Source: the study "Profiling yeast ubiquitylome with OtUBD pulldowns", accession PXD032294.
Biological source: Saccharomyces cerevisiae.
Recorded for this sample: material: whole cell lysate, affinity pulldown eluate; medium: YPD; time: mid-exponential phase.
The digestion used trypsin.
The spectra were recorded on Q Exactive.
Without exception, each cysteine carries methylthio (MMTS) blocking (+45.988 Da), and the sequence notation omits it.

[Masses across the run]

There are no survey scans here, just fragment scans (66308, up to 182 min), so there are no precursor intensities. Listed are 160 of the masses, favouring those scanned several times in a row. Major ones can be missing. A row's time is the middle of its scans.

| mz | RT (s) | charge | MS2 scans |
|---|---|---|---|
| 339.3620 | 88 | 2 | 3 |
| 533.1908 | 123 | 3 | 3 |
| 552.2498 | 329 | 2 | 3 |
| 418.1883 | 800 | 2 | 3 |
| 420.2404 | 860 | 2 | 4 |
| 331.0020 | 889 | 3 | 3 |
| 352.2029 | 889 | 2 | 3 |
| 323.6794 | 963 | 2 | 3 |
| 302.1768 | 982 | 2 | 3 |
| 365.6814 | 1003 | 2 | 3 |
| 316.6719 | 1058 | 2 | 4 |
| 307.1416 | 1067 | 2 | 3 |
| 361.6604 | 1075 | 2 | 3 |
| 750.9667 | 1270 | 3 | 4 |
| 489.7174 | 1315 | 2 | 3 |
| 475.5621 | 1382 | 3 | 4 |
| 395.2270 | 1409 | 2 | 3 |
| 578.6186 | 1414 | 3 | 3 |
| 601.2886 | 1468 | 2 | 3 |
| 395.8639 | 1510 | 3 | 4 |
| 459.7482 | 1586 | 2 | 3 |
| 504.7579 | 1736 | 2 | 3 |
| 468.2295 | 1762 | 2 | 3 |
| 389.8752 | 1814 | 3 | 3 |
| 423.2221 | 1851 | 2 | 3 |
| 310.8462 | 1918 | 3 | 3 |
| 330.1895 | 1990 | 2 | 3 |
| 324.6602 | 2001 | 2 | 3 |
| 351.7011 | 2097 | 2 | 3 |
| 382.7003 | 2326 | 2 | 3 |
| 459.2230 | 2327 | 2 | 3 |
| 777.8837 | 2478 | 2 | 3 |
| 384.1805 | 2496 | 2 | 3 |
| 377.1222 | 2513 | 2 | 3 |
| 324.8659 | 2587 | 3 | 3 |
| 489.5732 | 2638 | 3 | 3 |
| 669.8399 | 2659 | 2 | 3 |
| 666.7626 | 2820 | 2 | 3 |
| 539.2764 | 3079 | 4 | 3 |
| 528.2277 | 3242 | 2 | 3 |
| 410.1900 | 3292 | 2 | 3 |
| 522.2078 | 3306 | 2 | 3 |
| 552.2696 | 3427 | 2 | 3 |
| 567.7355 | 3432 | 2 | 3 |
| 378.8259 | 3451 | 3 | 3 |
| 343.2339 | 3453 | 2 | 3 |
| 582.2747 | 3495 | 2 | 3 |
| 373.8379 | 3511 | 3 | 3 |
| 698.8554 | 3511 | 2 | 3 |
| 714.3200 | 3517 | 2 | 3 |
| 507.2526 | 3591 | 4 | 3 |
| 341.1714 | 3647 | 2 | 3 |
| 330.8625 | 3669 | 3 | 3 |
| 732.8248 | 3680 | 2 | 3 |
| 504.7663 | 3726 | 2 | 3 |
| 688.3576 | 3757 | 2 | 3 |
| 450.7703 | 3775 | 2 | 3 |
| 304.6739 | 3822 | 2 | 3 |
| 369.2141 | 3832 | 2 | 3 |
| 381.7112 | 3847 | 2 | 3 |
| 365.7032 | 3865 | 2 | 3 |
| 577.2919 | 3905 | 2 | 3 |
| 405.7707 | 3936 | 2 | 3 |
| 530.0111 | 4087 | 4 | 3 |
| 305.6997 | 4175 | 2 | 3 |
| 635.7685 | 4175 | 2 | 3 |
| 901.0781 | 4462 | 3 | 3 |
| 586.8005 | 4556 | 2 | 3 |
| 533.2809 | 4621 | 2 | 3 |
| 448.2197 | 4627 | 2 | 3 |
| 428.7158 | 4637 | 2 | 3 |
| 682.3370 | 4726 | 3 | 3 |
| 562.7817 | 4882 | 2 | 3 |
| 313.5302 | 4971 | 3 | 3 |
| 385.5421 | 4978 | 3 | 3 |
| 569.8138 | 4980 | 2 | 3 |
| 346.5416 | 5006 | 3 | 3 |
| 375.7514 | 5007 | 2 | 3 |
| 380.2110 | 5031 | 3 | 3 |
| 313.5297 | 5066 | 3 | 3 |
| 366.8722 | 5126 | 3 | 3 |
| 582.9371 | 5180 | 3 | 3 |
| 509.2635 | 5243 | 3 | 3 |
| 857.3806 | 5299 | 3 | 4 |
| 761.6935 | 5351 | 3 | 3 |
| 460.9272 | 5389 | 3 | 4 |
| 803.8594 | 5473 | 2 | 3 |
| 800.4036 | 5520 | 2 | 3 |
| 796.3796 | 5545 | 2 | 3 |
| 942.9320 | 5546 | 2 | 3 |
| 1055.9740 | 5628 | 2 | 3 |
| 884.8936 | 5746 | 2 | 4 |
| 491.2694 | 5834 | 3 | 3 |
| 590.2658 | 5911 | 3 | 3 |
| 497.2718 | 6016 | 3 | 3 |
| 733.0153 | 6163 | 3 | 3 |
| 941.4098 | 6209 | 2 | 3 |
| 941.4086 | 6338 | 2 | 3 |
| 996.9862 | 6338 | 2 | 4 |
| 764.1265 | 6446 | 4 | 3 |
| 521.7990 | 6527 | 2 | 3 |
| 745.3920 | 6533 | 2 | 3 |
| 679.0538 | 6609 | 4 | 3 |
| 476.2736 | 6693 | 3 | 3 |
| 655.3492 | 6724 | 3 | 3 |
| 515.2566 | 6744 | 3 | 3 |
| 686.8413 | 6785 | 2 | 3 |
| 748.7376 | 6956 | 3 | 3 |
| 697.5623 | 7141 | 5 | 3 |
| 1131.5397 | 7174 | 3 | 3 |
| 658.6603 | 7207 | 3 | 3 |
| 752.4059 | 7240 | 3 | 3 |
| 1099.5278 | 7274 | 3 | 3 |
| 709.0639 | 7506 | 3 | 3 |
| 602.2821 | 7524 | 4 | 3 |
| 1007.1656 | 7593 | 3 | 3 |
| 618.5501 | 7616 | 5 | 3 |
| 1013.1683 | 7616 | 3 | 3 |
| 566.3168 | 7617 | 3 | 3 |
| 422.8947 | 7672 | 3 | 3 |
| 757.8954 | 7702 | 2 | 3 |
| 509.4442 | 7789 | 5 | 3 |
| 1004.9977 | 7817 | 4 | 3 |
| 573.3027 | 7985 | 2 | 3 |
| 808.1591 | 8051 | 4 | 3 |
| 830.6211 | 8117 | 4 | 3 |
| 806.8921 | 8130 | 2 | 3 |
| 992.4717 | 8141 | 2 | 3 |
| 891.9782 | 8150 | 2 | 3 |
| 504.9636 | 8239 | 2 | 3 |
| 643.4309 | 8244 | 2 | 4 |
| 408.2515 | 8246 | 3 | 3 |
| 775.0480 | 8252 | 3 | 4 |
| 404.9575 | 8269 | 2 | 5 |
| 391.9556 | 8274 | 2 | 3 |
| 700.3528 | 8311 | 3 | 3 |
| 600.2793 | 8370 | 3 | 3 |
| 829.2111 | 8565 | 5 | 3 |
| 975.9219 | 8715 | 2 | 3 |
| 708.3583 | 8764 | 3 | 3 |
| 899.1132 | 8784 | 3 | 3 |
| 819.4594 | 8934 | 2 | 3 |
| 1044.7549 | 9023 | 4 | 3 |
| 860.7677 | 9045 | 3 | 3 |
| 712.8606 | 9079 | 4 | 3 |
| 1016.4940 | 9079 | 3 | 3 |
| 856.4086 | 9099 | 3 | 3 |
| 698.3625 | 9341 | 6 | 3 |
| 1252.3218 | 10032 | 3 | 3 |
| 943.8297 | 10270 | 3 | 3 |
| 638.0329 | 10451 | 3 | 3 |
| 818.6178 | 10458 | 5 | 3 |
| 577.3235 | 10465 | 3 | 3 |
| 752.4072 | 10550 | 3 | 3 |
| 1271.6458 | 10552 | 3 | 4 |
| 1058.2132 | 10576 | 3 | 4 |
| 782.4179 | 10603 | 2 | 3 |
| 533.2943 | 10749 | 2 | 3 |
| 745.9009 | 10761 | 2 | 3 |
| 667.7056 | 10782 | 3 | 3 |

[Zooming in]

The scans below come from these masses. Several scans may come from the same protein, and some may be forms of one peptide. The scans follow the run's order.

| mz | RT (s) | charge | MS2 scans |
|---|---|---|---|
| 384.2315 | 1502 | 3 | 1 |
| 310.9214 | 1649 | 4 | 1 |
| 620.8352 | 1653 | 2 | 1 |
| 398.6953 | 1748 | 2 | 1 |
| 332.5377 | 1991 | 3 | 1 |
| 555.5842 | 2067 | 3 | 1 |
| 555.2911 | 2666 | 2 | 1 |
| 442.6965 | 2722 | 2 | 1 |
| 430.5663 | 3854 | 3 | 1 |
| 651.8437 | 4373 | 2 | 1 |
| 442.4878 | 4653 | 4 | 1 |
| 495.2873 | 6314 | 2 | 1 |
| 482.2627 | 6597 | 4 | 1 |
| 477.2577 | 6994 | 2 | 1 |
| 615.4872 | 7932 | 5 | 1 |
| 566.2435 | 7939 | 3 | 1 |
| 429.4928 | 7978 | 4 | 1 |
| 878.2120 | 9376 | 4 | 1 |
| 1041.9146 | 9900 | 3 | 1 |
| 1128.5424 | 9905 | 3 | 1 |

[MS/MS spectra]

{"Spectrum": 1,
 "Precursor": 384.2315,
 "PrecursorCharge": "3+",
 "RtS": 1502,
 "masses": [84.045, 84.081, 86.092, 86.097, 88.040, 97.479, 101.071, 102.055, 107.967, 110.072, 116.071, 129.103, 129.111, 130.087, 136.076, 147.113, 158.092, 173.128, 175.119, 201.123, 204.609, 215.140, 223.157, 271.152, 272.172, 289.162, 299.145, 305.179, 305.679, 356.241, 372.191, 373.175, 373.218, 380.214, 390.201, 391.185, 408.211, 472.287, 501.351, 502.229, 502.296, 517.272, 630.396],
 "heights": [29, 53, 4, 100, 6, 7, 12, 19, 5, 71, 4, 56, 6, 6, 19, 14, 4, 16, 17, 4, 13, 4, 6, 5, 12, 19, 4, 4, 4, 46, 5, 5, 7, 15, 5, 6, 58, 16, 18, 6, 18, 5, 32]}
Peptide matches:
  RNHIEVVRK, probability 98%
From: rRNA biogenesis protein RRP5 (RRP5, Q05022)
Annotated peaks: 86.10 [immonium L/I] | 110.07 [immonium H] | 408.21 [b3] | 129.10 [y1-H2O] | 84.08 [immonium K-NH3] | 630.40 [y5] | 84.05 [immonium E-H2O] | 102.06 [immonium E] | 501.35 [y4] | 380.21 [a3] | 147.11 [y1] | 204.61 [b3 2+] | 391.19 [b3-NH3] | 130.09 [y1-NH3] | 129.11 [a1] | 271.15 [b2] | 390.20 [b3-H2O]

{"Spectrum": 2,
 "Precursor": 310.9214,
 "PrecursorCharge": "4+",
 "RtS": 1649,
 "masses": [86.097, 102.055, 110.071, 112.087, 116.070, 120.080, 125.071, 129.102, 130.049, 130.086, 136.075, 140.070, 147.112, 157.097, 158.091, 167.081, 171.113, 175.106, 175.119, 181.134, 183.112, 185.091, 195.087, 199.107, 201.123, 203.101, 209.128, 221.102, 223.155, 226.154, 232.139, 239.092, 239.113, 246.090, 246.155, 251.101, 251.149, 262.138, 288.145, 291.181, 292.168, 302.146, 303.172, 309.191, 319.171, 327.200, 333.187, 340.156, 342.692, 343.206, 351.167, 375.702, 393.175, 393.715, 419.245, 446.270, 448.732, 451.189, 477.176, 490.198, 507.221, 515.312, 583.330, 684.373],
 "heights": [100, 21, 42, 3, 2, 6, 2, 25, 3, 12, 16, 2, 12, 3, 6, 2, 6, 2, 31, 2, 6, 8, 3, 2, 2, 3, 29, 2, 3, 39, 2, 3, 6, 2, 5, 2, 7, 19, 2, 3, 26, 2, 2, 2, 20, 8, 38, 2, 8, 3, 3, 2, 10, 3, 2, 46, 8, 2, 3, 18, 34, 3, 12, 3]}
Peptide matches:
  KPTETTHLSAR, probability 99%
From: Ergosterol biosynthetic protein 28 (ERG28, P40030)
Annotated peaks: 86.10 [immonium L/I] | 446.27 [y4] | 110.07 [immonium H] | 226.15 [b2] | 333.19 [y3] | 175.12 [y1] | 209.13 [b2-NH3] | 292.17 [y5 2+] | 102.06 [immonium E] | 583.33 [y5] | 185.09 [int. TT-H2O] | 342.69 [y6 2+] | 327.20 [b3] | 448.73 [y8-H2O 2+] | 251.15 [int. HL] | 158.09 [y1-NH3] | 239.11 [int. TH] | 171.11 [int. PT-CO] | 183.11 [int. LS-H2O] | 246.16 [y2] | 112.09 [immonium R-NH3] | 223.16 [int. HL-CO] | 203.10 [int. TT] | 684.37 [y6] | 201.12 [int. LS] | 199.11 [int. PT] | 309.19 [b3-H2O] | 175.11 [int. TT-CO] | 221.10 [int. TH-H2O]

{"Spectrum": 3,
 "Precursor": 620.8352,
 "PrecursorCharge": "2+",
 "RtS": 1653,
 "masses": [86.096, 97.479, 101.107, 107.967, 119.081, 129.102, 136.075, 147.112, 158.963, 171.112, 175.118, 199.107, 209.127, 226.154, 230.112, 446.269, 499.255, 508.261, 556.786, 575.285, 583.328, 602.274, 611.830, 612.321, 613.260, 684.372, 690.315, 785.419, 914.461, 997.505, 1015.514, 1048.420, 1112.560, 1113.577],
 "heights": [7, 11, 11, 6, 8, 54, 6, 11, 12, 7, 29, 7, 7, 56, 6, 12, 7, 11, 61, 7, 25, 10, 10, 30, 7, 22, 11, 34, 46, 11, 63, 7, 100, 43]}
Same neutral mass as scan 2, at another charge and at about the same time. Recurring here: that scan's b2, y1, y4, y5 and y6.
Peptide matches:
  KPTETTHLSAR, probability 99%
From: Ergosterol biosynthetic protein 28 (ERG28, P40030)
Annotated peaks: 1112.56 [y10] | 1015.51 [y9] | 556.79 [y10 2+] | 226.15 [b2] | 914.46 [y8] | 785.42 [y7] | 612.32 [parent-NH3 2+] | 175.12 [y1] | 583.33 [y5] | 684.37 [y6] | 446.27 [y4] | 101.11 [a1] | 997.51 [y9-H2O] | 508.26 [y9 2+] | 611.83 [parent-H2O 2+] | 499.26 [y9-H2O 2+] | 199.11 [int. PT] | 86.10 [immonium L/I] | 209.13 [b2-NH3] | 171.11 [int. PT-CO]

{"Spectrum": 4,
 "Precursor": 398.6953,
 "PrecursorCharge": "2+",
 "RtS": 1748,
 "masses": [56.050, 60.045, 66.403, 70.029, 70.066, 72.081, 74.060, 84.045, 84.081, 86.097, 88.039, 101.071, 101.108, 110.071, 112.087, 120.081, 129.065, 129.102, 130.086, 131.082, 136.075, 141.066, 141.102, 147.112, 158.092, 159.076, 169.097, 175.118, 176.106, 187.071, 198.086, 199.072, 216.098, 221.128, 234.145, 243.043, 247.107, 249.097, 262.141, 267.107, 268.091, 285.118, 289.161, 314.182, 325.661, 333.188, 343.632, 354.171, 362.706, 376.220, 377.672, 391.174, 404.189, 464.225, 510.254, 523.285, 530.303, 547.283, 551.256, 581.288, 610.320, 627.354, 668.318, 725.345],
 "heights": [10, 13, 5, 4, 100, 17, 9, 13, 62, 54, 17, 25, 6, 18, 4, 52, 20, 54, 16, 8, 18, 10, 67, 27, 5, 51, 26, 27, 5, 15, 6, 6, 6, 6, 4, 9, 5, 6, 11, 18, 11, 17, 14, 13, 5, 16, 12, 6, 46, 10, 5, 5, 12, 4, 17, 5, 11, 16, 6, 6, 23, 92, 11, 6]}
Peptide matches:
  AGSATFDK, probability 99%
From: DNA ligase 1 (CDC9, P04819)
Annotated peaks: 84.08 [immonium K-NH3] | 129.10 [y1-H2O] | 120.08 [immonium F] | 147.11 [y1] | 101.07 [a2] | 129.07 [b2] | 88.04 [immonium D] | 510.25 [y4] | 130.09 [y1-NH3] | 60.05 [immonium S] | 668.32 [y6] | 262.14 [y2] | 74.06 [immonium T] | 581.29 [y5] | 725.35 [y7] | 216.10 [b3] | 101.11 [immonium K] | 198.09 [b3-H2O] | 354.17 [y7-H2O 2+] | 325.66 [y6-H2O 2+]

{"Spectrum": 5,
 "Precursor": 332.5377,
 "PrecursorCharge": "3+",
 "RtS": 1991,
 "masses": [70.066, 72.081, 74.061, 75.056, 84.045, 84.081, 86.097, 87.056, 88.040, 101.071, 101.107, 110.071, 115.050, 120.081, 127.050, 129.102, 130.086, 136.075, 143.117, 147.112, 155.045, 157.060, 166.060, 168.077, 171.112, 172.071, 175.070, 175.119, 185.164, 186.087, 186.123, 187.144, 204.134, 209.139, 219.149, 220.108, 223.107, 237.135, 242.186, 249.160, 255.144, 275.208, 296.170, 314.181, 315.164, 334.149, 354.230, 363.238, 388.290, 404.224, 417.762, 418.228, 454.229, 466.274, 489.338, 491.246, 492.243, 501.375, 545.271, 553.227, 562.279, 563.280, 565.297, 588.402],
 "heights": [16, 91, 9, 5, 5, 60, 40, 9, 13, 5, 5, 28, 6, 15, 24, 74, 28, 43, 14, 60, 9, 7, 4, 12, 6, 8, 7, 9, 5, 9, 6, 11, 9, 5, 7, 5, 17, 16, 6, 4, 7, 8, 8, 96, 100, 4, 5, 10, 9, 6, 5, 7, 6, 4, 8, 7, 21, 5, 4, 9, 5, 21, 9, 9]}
Peptide matches:
  GNVHVTLKK, probability 99%
From: rRNA biogenesis protein RRP5 (RRP5, Q05022)
Annotated peaks: 72.08 [immonium V] | 129.10 [y1-H2O] | 84.08 [immonium K-NH3] | 147.11 [y1] | 86.10 [immonium L/I] | 110.07 [immonium H] | 130.09 [y1-NH3] | 363.24 [y6 2+] | 87.06 [immonium N] | 388.29 [y3] | 588.40 [y5] | 74.06 [y1 2+] | 155.05 [b2-NH3] | 489.34 [y4] | 172.07 [b2] | 275.21 [y2] | 354.23 [y6-H2O 2+] | 101.11 [immonium K]

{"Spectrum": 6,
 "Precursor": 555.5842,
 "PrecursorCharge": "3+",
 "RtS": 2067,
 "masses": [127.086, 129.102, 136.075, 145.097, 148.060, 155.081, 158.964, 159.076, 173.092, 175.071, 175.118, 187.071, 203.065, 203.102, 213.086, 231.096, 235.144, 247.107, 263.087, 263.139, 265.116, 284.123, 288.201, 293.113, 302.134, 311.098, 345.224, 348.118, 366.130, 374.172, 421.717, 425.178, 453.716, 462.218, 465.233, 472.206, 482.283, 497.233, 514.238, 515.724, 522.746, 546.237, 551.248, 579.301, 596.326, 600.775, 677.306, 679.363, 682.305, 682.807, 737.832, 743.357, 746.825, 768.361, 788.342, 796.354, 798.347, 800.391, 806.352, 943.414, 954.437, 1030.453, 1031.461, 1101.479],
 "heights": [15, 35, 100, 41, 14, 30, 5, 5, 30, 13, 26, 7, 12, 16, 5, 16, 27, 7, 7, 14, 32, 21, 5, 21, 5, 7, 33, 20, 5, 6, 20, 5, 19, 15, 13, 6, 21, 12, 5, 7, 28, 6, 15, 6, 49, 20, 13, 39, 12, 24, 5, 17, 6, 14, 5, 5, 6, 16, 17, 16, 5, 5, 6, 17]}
Peptide matches:
  ATEYVASHESQKADE, probability 99%
From: rRNA biogenesis protein RRP5 (RRP5, Q05022)
Annotated peaks: 136.08 [immonium Y] | 145.10 [a2] | 155.08 [b2-H2O] | 173.09 [b2] | 284.12 [b3-H2O] | 600.78 [y11 2+] | 1101.48 [y10] | 806.35 [y7] | 943.41 [y8] | 462.22 [y4] | 551.25 [y10 2+] | 148.06 [y1] | 677.31 [y6] | 682.31 [y12 2+] | 515.72 [y9 2+] | 263.09 [y2] | 746.83 [y13 2+] | 472.21 [y8 2+] | 1031.46 [y9 M+1] | 1030.45 [y9] | 302.13 [b3] | 737.83 [y13-H2O 2+] | 425.18 [int. ASHE] | 788.34 [y7-H2O]
Further peaks fit a co-eluting peptide: DSYM[+15.9949]NHGLR/2 at m/z 554.74, with 175.12 [y1] | 203.07 [b2] | 288.20 [y2] | 345.22 [y3] | 366.13 [b3] | 482.28 [y4] | 596.33 [y5] | 743.36 [y6]

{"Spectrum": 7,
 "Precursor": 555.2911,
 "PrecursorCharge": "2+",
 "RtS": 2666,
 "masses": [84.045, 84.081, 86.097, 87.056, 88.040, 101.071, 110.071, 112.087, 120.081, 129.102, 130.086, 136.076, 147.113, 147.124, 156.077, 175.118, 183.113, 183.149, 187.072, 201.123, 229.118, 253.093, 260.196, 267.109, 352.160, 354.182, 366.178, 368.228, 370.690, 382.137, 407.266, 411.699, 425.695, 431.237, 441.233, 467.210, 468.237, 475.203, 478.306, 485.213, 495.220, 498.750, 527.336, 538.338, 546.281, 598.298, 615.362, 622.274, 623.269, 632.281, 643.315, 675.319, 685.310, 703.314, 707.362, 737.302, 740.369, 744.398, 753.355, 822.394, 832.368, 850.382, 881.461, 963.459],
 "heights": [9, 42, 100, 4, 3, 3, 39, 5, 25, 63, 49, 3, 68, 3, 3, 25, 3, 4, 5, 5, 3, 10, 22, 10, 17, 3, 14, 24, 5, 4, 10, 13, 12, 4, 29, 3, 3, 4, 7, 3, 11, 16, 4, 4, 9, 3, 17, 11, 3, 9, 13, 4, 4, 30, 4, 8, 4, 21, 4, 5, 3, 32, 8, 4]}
Peptide matches:
  LDHEHAFIK, probability 99%
From: Coatomer subunit epsilon (SEC28, P40509)
Annotated peaks: 86.10 [immonium L/I] | 147.11 [y1] | 129.10 [y1-H2O] | 130.09 [y1-NH3] | 84.08 [immonium K-NH3] | 110.07 [immonium H] | 850.38 [b7] | 703.31 [b6] | 441.23 [y7 2+] | 120.08 [immonium F] | 260.20 [y2] | 744.40 [y6] | 615.36 [y5] | 352.16 [b6 2+] | 498.75 [y8 2+] | 366.18 [b3] | 425.70 [b7 2+] | 495.22 [b4] | 407.27 [y3] | 267.11 [int. HE] | 253.09 [int. DH] | 632.28 [b5] | 546.28 [parent-H2O 2+] | 84.05 [immonium E-H2O] | 881.46 [y7] | 478.31 [y4] | 201.12 [a2] | 685.31 [b6-H2O] | 675.32 [a6] | 475.20 [int. HEHA] | 382.14 [int. DHE] | 963.46 [b8] | 88.04 [immonium D] | 832.37 [b7-H2O] | 485.21 [int. EHAF] | 229.12 [b2]

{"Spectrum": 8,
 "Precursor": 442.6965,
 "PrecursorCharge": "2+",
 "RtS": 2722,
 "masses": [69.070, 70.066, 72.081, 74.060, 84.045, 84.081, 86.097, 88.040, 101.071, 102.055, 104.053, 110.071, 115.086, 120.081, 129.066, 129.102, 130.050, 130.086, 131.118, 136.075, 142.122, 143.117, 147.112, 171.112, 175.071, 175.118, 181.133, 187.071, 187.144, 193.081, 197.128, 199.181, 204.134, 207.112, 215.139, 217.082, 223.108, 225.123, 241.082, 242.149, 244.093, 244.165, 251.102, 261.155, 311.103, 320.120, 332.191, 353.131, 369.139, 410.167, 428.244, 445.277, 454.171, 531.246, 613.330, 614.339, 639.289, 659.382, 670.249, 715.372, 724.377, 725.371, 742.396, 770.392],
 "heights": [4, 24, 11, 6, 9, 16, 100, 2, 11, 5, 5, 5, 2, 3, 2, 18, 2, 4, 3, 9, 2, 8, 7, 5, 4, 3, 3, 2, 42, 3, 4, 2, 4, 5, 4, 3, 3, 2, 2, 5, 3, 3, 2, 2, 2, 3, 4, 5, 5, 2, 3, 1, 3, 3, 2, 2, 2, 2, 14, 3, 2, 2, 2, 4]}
Peptide matches:
  TISETCGK, probability 99%
From: DNA ligase 1 (CDC9, P04819)
Annotated peaks: 86.10 [immonium L/I] | 187.14 [a2] | 129.10 [y1-H2O] | 84.08 [immonium K-NH3] | 670.25 [y6] | 84.05 [immonium E-H2O] | 147.11 [y1] | 74.06 [a1] | 353.13 [y3] | 102.06 [immonium E] | 215.14 [b2] | 130.09 [y1-NH3] | 197.13 [b2-H2O] | 204.13 [y2] | 217.08 [int. SE]

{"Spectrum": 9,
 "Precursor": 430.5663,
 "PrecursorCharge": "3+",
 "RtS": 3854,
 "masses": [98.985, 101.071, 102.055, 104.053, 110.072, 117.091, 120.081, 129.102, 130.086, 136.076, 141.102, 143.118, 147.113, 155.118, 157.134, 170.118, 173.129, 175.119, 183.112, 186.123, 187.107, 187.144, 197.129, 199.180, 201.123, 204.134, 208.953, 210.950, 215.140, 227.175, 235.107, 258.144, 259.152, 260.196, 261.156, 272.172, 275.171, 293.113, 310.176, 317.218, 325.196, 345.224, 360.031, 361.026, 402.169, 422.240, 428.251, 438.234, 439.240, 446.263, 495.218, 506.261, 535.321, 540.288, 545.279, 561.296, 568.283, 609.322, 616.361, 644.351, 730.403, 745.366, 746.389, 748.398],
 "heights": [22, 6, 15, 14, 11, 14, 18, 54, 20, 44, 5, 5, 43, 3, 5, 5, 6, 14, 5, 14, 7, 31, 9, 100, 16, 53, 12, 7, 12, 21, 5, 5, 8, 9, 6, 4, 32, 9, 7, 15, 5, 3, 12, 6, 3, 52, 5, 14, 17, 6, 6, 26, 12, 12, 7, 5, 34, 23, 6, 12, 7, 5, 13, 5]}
Peptide matches:
  RPANEIYEIGK, probability 99%
From: Transcription elongation factor SPT6 (SPT6, P23615)
Annotated peaks: 129.10 [y1-H2O] | 204.13 [y2] | 136.08 [immonium Y] | 147.11 [y1] | 568.28 [b5] | 609.32 [y5] | 130.09 [y1-NH3] | 439.24 [b4] | 102.06 [immonium E] | 317.22 [y3] | 186.12 [y2-H2O] | 540.29 [a5] | 187.11 [y2-NH3] | 446.26 [y4] | 428.25 [y4-H2O] | 325.20 [b3]

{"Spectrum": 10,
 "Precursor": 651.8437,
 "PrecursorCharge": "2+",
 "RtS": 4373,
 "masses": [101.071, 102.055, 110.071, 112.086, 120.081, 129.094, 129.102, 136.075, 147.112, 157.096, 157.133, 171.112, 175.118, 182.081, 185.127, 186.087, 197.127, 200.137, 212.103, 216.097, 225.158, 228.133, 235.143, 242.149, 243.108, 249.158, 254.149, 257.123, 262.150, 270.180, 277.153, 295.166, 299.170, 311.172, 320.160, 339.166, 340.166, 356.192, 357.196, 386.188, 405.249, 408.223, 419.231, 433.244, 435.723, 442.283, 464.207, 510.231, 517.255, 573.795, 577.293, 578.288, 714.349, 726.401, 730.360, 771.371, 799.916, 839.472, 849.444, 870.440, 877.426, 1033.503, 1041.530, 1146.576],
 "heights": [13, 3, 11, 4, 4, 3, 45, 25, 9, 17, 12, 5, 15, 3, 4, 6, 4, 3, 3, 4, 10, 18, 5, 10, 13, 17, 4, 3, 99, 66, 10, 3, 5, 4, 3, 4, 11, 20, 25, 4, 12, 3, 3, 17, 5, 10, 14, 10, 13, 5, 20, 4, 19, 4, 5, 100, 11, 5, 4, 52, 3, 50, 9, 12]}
Peptide matches:
  GVIYVGHLSDSR, probability 99%
From: rRNA biogenesis protein RRP5 (RRP5, Q05022)
Annotated peaks: 771.37 [y7] | 262.15 [y2] | 270.18 [b3] | 870.44 [y8] | 1033.50 [y9] | 129.10 [a2] | 136.08 [immonium Y] | 577.29 [y5] | 714.35 [y6] | 433.24 [b4] | 249.16 [int. IY-CO] | 157.10 [b2] | 175.12 [y1] | 464.21 [y4] | 517.26 [y9 2+] | 405.25 [a4] | 1146.58 [y10] | 110.07 [immonium H] | 277.15 [int. IY] | 1041.53 [b10] | 839.47 [b8] | 435.72 [y8 2+] | 573.80 [y10 2+] | 112.09 [immonium R-NH3] | 386.19 [y7 2+] | 320.16 [int. YVG]

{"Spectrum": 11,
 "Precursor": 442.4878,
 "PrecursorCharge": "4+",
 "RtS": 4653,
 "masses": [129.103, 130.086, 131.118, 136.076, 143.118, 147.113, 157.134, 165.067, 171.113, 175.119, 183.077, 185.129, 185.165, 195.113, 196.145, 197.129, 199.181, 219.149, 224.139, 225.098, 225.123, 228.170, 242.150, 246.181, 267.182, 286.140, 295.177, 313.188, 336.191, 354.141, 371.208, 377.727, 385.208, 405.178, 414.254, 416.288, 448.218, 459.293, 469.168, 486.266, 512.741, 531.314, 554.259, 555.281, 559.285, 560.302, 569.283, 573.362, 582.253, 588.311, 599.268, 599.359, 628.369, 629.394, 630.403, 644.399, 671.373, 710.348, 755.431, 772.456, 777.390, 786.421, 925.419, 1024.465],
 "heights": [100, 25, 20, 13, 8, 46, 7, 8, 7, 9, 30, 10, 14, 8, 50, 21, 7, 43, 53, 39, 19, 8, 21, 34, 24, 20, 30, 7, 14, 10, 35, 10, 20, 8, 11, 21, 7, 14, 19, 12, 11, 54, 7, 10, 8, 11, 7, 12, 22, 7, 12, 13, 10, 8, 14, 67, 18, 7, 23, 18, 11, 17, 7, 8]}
Peptide matches:
  SHEDLKQGEIVDGIVK, probability 99%
From: rRNA biogenesis protein RRP5 (RRP5, Q05022)
Annotated peaks: 129.10 [y1-H2O] | 531.31 [y5] | 147.11 [y1] | 225.10 [b2] | 246.18 [y2] | 130.09 [y1-NH3] | 582.25 [b5] | 416.29 [y4] | 286.14 [int. DGI] | 385.21 [int. IVDG] | 469.17 [b4] | 512.74 [b9 2+] | 354.14 [b3] | 228.17 [y2-H2O] | 1024.47 [b9] | 569.28 [b10 2+] | 710.35 [b6] | 448.22 [b8 2+] | 554.26 [a5]
Further peaks fit a co-eluting peptide: LQALEAIK/2 at m/z 443.27, with 242.15 [b2] | 313.19 [b3] | 573.36 [y5] | 644.40 [y6] | 772.46 [y7]

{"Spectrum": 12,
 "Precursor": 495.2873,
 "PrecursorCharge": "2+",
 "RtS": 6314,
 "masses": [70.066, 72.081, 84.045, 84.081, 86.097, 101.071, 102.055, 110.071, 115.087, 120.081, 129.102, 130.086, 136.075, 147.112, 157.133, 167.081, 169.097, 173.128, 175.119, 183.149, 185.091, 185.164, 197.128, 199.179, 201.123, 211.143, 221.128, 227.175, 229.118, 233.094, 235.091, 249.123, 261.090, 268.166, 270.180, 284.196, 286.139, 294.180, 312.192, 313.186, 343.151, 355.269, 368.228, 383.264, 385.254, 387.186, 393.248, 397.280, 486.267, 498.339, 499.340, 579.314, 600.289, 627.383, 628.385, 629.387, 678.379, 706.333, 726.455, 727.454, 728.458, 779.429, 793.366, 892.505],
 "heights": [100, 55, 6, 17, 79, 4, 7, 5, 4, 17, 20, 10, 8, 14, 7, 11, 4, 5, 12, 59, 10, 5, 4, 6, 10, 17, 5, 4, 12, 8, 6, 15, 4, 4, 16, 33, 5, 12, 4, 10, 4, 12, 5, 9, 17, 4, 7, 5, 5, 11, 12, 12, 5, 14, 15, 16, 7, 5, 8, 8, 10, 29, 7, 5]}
Peptide matches:
  PLTVGEVFK, probability 99%
From: DNA ligase 1 (CDC9, P04819)
Annotated peaks: 70.07 [immonium P] | 86.10 [immonium L/I] | 183.15 [a2] | 72.08 [immonium V] | 284.20 [a3] | 779.43 [y7] | 129.10 [y1-H2O] | 120.08 [immonium F] | 211.14 [b2] | 84.08 [immonium K-NH3] | 147.11 [y1] | 229.12 [int. EV] | 294.18 [y2] | 579.31 [y5] | 130.09 [y1-NH3] | 201.12 [int. TV] | 102.06 [immonium E] | 678.38 [y6] | 393.25 [y3] | 84.05 [immonium E-H2O] | 173.13 [int. TV-CO] | 892.51 [y8] | 286.14 [int. VGE] | 312.19 [b3] | 387.19 [int. TVGE]

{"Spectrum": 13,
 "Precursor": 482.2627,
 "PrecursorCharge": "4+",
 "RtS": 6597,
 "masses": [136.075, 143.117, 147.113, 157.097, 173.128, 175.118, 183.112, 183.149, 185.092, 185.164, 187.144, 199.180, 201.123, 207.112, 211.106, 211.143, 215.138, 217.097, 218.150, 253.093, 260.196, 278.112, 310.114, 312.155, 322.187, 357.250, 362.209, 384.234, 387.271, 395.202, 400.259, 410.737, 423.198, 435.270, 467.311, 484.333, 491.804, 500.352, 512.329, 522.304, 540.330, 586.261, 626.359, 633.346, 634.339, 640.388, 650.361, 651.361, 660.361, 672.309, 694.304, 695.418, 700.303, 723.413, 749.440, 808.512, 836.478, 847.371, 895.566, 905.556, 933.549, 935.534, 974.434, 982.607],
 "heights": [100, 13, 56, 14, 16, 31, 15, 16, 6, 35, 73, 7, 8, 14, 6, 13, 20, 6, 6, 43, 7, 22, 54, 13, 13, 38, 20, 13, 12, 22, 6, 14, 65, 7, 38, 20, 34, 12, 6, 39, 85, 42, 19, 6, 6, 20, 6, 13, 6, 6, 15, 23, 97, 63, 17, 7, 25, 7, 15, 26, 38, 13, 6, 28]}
Peptide matches:
  DHGLYNFPSSVRPVPLK, probability 99%
From: RQC trigger complex helicase SLH1 (SLH1, P53327)
Annotated peaks: 136.08 [immonium Y] | 700.30 [b6] | 540.33 [y10 2+] | 423.20 [b4] | 147.11 [y1] | 310.11 [b3] | 253.09 [b2] | 586.26 [b5] | 357.25 [y3] | 491.80 [y9 2+] | 982.61 [y9] | 395.20 [a4] | 278.11 [int. YN] | 183.15 [int. PL-CO] | 895.57 [y8] | 157.10 [int. PS-CO] | 211.14 [int. PL] | 260.20 [y2] | 847.37 [b7] | 185.09 [int. PS] | 672.31 [a6]

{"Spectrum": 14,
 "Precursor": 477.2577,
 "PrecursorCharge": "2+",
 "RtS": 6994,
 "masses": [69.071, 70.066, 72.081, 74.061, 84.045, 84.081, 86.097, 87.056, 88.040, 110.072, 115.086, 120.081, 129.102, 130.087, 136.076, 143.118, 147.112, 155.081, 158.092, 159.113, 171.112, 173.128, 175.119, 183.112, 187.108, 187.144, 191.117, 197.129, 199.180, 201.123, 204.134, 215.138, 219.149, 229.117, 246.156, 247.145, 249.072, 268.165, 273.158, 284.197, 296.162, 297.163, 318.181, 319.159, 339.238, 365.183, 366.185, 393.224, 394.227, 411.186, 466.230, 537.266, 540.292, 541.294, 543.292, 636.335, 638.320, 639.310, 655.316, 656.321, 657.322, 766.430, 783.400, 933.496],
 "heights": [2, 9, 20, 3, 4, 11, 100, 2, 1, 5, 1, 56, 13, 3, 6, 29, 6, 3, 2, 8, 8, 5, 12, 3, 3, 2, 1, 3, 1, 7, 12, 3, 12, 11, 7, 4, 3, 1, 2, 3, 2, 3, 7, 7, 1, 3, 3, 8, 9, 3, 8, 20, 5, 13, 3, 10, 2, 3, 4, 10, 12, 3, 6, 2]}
Peptide matches:
  GLFVAFN[+0.9840]GK, probability 99%
From: rRNA biogenesis protein RRP5 (RRP5, Q05022)
Annotated peaks: 86.10 [immonium L/I] | 120.08 [immonium F] | 143.12 [a2] | 537.27 [y5] | 72.08 [immonium V] | 129.10 [y1-H2O] | 219.15 [int. FV-CO] | 204.13 [y2] | 84.08 [immonium K-NH3] | 636.34 [y6] | 171.11 [b2] | 466.23 [y4] | 318.18 [b3] | 319.16 [y3] | 783.40 [y7] | 147.11 [y1] | 247.15 [int. FV] | 187.11 [y2-NH3] | 130.09 [y1-NH3]

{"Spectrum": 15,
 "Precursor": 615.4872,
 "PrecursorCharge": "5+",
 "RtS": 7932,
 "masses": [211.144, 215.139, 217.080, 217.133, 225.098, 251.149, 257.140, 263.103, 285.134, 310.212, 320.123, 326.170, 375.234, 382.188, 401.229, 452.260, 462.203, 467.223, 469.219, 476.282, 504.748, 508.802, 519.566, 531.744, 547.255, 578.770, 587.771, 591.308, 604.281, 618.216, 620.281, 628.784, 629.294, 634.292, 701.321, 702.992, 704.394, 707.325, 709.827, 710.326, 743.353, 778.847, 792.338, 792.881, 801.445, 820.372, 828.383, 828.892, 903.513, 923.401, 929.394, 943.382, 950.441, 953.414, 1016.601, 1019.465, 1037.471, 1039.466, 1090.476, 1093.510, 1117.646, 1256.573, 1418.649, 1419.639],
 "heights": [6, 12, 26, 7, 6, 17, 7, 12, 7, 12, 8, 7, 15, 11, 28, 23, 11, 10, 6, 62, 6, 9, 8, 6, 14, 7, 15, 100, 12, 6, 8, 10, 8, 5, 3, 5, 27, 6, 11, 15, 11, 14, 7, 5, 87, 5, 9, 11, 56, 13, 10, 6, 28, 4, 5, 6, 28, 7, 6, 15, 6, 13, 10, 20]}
Peptide matches:
  SEIHHFGDIGYYHVPFHSCPIDTSIR, probability 99%
From: Alpha-1,2 mannosyltransferase KTR1 (KTR1, P27810)
Annotated peaks: 591.31 [y5] | 801.45 [y7] | 476.28 [y4] | 950.44 [y8] | 1037.47 [y9] | 401.23 [y7 2+] | 704.39 [y6] | 217.08 [b2] | 1419.64 [b12] | 251.15 [int. IH] | 1093.51 [b10] | 375.23 [y3] | 587.77 [y10 2+] | 710.33 [b12 2+] | 547.26 [b10 2+] | 778.85 [b13 2+] | 1256.57 [b11] | 923.40 [b8] | 604.28 [b5] | 828.89 [b14 2+ M+1] | 462.20 [b8 2+] | 709.83 [y12 2+] | 382.19 [int. PFH] | 929.39 [b24 3+] | 628.78 [b11 2+] | 1418.65 [y12] | 467.22 [b4] | 828.38 [b14 2+] | 519.57 [b13 3+] | 320.12 [int. FGD] | 578.77 [y10-H2O 2+] | 285.13 [int. HF] | 257.14 [int. HF-CO] | 326.17 [int. PID] | 469.22 [int. PFHS] | 1019.47 [y17 2+] | 618.22 [int. PFHSC] | 225.10 [int. HS] | 211.14 [int. PI] | 701.32 [b12-H2O 2+]

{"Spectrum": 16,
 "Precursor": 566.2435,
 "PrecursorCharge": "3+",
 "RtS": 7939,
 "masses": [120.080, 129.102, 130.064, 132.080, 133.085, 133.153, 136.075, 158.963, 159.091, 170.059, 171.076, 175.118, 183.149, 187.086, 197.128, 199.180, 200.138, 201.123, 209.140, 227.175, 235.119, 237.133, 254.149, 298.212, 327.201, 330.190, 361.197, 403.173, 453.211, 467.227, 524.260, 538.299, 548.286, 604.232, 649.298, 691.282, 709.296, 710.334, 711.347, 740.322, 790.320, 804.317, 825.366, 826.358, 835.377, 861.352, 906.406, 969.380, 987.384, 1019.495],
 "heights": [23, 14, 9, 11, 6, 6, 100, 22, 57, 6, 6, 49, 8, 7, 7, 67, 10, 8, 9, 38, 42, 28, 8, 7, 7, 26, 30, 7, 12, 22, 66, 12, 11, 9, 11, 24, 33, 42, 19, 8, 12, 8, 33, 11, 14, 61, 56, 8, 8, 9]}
Peptide matches:
  HPLMDDYDWYWR, probability 99%
From: Alpha-1,2 mannosyltransferase KTR1 (KTR1, P27810)
Annotated peaks: 136.08 [immonium Y] | 524.26 [y3] | 159.09 [immonium W] | 175.12 [y1] | 235.12 [b2] | 710.33 [y4] | 709.30 [b6] | 825.37 [y5] | 361.20 [y2] | 330.19 [b3-H2O] | 691.28 [b6-H2O] | 969.38 [b8-H2O] | 987.38 [b8]

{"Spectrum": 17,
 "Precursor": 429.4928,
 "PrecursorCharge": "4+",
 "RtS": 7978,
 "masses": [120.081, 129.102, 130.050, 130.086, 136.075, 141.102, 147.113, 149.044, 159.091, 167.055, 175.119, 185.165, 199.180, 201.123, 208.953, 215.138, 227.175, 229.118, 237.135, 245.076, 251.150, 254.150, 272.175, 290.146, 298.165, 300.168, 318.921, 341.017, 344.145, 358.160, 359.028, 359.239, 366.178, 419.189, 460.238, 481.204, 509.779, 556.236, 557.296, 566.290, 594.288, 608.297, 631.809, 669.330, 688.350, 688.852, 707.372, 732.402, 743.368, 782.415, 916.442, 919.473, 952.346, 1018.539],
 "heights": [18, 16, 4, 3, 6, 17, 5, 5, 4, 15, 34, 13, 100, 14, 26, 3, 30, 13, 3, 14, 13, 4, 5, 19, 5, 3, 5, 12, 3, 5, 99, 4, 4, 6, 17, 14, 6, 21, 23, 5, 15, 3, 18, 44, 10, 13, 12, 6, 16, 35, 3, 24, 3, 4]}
Peptide matches:
  LLIIDEVHLLHEDR, probability 99%
From: RQC trigger complex helicase SLH1 (SLH1, P53327)
Annotated peaks: 199.18 [a2] | 669.33 [y5] | 782.42 [y6] | 175.12 [y1] | 227.18 [b2] | 919.47 [y7] | 290.15 [y2] | 631.81 [y10 2+] | 460.24 [y7 2+] | 245.08 [int. DE] | 201.12 [int. ID-CO] | 481.20 [int. DEVH] | 251.15 [int. HL] | 688.85 [y11 2+ M+1] | 229.12 [int. ID] | 688.35 [y11 2+] | 509.78 [y8 2+] | 419.19 [y3] | 358.16 [int. IDE] | 1018.54 [y8] | 366.18 [int. EVH] | 344.15 [int. DEV] | 237.14 [int. VH]

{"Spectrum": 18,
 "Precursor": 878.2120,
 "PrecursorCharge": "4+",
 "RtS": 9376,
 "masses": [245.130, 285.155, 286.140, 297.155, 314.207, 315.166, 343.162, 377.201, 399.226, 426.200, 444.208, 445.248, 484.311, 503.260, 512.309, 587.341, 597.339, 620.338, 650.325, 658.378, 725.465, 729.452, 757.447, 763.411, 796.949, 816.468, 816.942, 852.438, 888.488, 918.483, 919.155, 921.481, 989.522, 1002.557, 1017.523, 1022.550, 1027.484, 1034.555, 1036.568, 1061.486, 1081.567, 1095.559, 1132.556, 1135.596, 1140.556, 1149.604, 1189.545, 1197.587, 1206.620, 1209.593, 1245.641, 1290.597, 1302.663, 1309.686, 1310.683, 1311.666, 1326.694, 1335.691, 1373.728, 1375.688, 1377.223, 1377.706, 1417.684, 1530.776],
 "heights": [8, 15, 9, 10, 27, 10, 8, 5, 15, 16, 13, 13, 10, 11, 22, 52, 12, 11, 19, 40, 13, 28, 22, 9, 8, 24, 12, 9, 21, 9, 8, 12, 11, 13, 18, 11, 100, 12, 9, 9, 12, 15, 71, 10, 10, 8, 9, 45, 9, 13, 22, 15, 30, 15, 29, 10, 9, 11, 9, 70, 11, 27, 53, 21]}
Peptide matches:
  LDNTVNVTGLAHITEIADKKPEDLSALFGVGDR at M+1, probability 85%
From: rRNA biogenesis protein RRP5 (RRP5, Q05022)
Annotated peaks: 1132.56 [y11-NH3] | 1375.69 [y13] | 650.33 [y6] | 1017.52 [y10-NH3] | 426.20 [b4-H2O] | 444.21 [b4] | 1081.57 [b11-NH3] | 1034.56 [y10] | 921.48 [y9] | 503.26 [y5] | 989.52 [y28 3+] | 1022.55 [y29 3+] | 1377.22 [y26 2+] | 315.17 [a3] | 1373.73 [b26 2+] | 763.41 [y7] | 918.48 [y26 3+] | 1326.69 [y25 2+] | 343.16 [b3] | 1149.60 [y11]

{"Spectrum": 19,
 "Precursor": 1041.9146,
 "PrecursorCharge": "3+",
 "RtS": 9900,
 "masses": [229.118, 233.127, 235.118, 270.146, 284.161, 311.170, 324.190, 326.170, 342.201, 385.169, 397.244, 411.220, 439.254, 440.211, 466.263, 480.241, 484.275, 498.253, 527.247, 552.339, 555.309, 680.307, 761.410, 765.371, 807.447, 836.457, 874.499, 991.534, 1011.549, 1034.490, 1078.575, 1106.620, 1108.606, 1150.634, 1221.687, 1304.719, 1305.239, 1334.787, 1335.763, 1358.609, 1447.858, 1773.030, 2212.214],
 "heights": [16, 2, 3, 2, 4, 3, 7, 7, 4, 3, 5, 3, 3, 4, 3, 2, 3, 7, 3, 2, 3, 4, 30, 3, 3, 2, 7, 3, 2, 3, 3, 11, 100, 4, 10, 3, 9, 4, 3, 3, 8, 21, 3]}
Peptide matches: not identified

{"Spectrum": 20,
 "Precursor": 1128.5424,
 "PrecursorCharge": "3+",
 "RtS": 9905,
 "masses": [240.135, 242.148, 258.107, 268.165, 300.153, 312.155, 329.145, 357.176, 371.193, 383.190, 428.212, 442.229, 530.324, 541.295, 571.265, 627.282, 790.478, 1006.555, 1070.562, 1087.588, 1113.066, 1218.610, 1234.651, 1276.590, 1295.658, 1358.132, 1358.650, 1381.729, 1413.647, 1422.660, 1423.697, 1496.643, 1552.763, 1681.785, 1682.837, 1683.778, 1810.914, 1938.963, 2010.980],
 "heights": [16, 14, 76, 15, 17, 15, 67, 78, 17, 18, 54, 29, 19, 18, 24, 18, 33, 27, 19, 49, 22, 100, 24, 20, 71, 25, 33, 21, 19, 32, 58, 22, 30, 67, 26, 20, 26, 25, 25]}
Peptide matches:
  VAADALEYDPDTIAEKEEQGTMSEFIELLR, probability 90%
From: Transcription elongation factor SPT6 (SPT6, P23615)
Annotated peaks: 1218.61 [y21 2+] | 357.18 [b4] | 258.11 [int. EQ] | 1295.66 [y11] | 329.15 [int. AADA] | 1681.79 [y14] | 1423.70 [y12] | 428.21 [b5] | 790.48 [y6] | 1552.76 [y13] | 1006.56 [y8] | 1938.96 [y16] | 1413.65 [y24-NH3 2+] | 530.32 [y4] | 541.30 [b6] | 371.19 [int. ADAL] | 300.15 [int. DAL] | 242.15 [b3]

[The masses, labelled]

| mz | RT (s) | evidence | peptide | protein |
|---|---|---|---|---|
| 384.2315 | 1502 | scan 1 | RNHIEVVRK | RRP5 |
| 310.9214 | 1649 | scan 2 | KPTETTHLSAR | ERG28 |
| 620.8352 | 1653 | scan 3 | KPTETTHLSAR | ERG28 |
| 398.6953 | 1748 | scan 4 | AGSATFDK | CDC9 |
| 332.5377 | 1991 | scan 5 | GNVHVTLKK | RRP5 |
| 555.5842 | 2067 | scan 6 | ATEYVASHESQKADE | RRP5 |
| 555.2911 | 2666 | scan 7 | LDHEHAFIK | SEC28 |
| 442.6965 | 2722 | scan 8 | TISETCGK | CDC9 |
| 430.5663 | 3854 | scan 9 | RPANEIYEIGK | SPT6 |
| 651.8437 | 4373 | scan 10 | GVIYVGHLSDSR | RRP5 |
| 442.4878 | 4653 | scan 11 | SHEDLKQGEIVDGIVK | RRP5 |
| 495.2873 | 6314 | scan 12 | PLTVGEVFK | CDC9 |
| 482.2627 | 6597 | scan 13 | DHGLYNFPSSVRPVPLK | SLH1 |
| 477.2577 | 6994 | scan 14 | GLFVAFN[+0.9840]GK | RRP5 |
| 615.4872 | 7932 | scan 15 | SEIHHFGDIGYYHVPFHSCPIDTSIR | KTR1 |
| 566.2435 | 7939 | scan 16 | HPLMDDYDWYWR | KTR1 |
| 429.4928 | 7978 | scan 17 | LLIIDEVHLLHEDR | SLH1 |
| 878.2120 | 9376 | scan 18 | LDNTVNVTGLAHITEIADKKPEDLSALFGVGDR at M+1 | RRP5 |
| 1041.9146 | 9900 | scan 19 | no label | - |
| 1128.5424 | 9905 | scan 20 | VAADALEYDPDTIAEKEEQGTMSEFIELLR | SPT6 |

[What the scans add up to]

- Scans 1, 5, 6, 10, 11, 14 and 18: 7 peptides of rRNA biogenesis protein RRP5 (RRP5, Q05022). These scans cover residues 573-581, 722-733, 808-816, 1170-1185, 1284-1316, 1615-1623 and 1715-1729 of its 1729 residues.
- Scans 4, 8 and 12: 3 peptides of DNA ligase 1 (CDC9, P04819). These scans cover residues 217-224, 258-266 and 709-716 of its 755 residues.
- Scans 9 and 20: 2 peptides of Transcription elongation factor SPT6 (SPT6, P23615). These scans cover residues 1032-1061 and 1174-1184 of its 1451 residues.
- Scans 13 and 17: 2 peptides of RQC trigger complex helicase SLH1 (SLH1, P53327). These scans cover residues 423-436 and 1320-1336 of its 1967 residues.
- Scans 15 and 16: 2 peptides of Alpha-1,2 mannosyltransferase KTR1 (KTR1, P27810). These scans cover residues 185-196 and 327-352 of its 393 residues.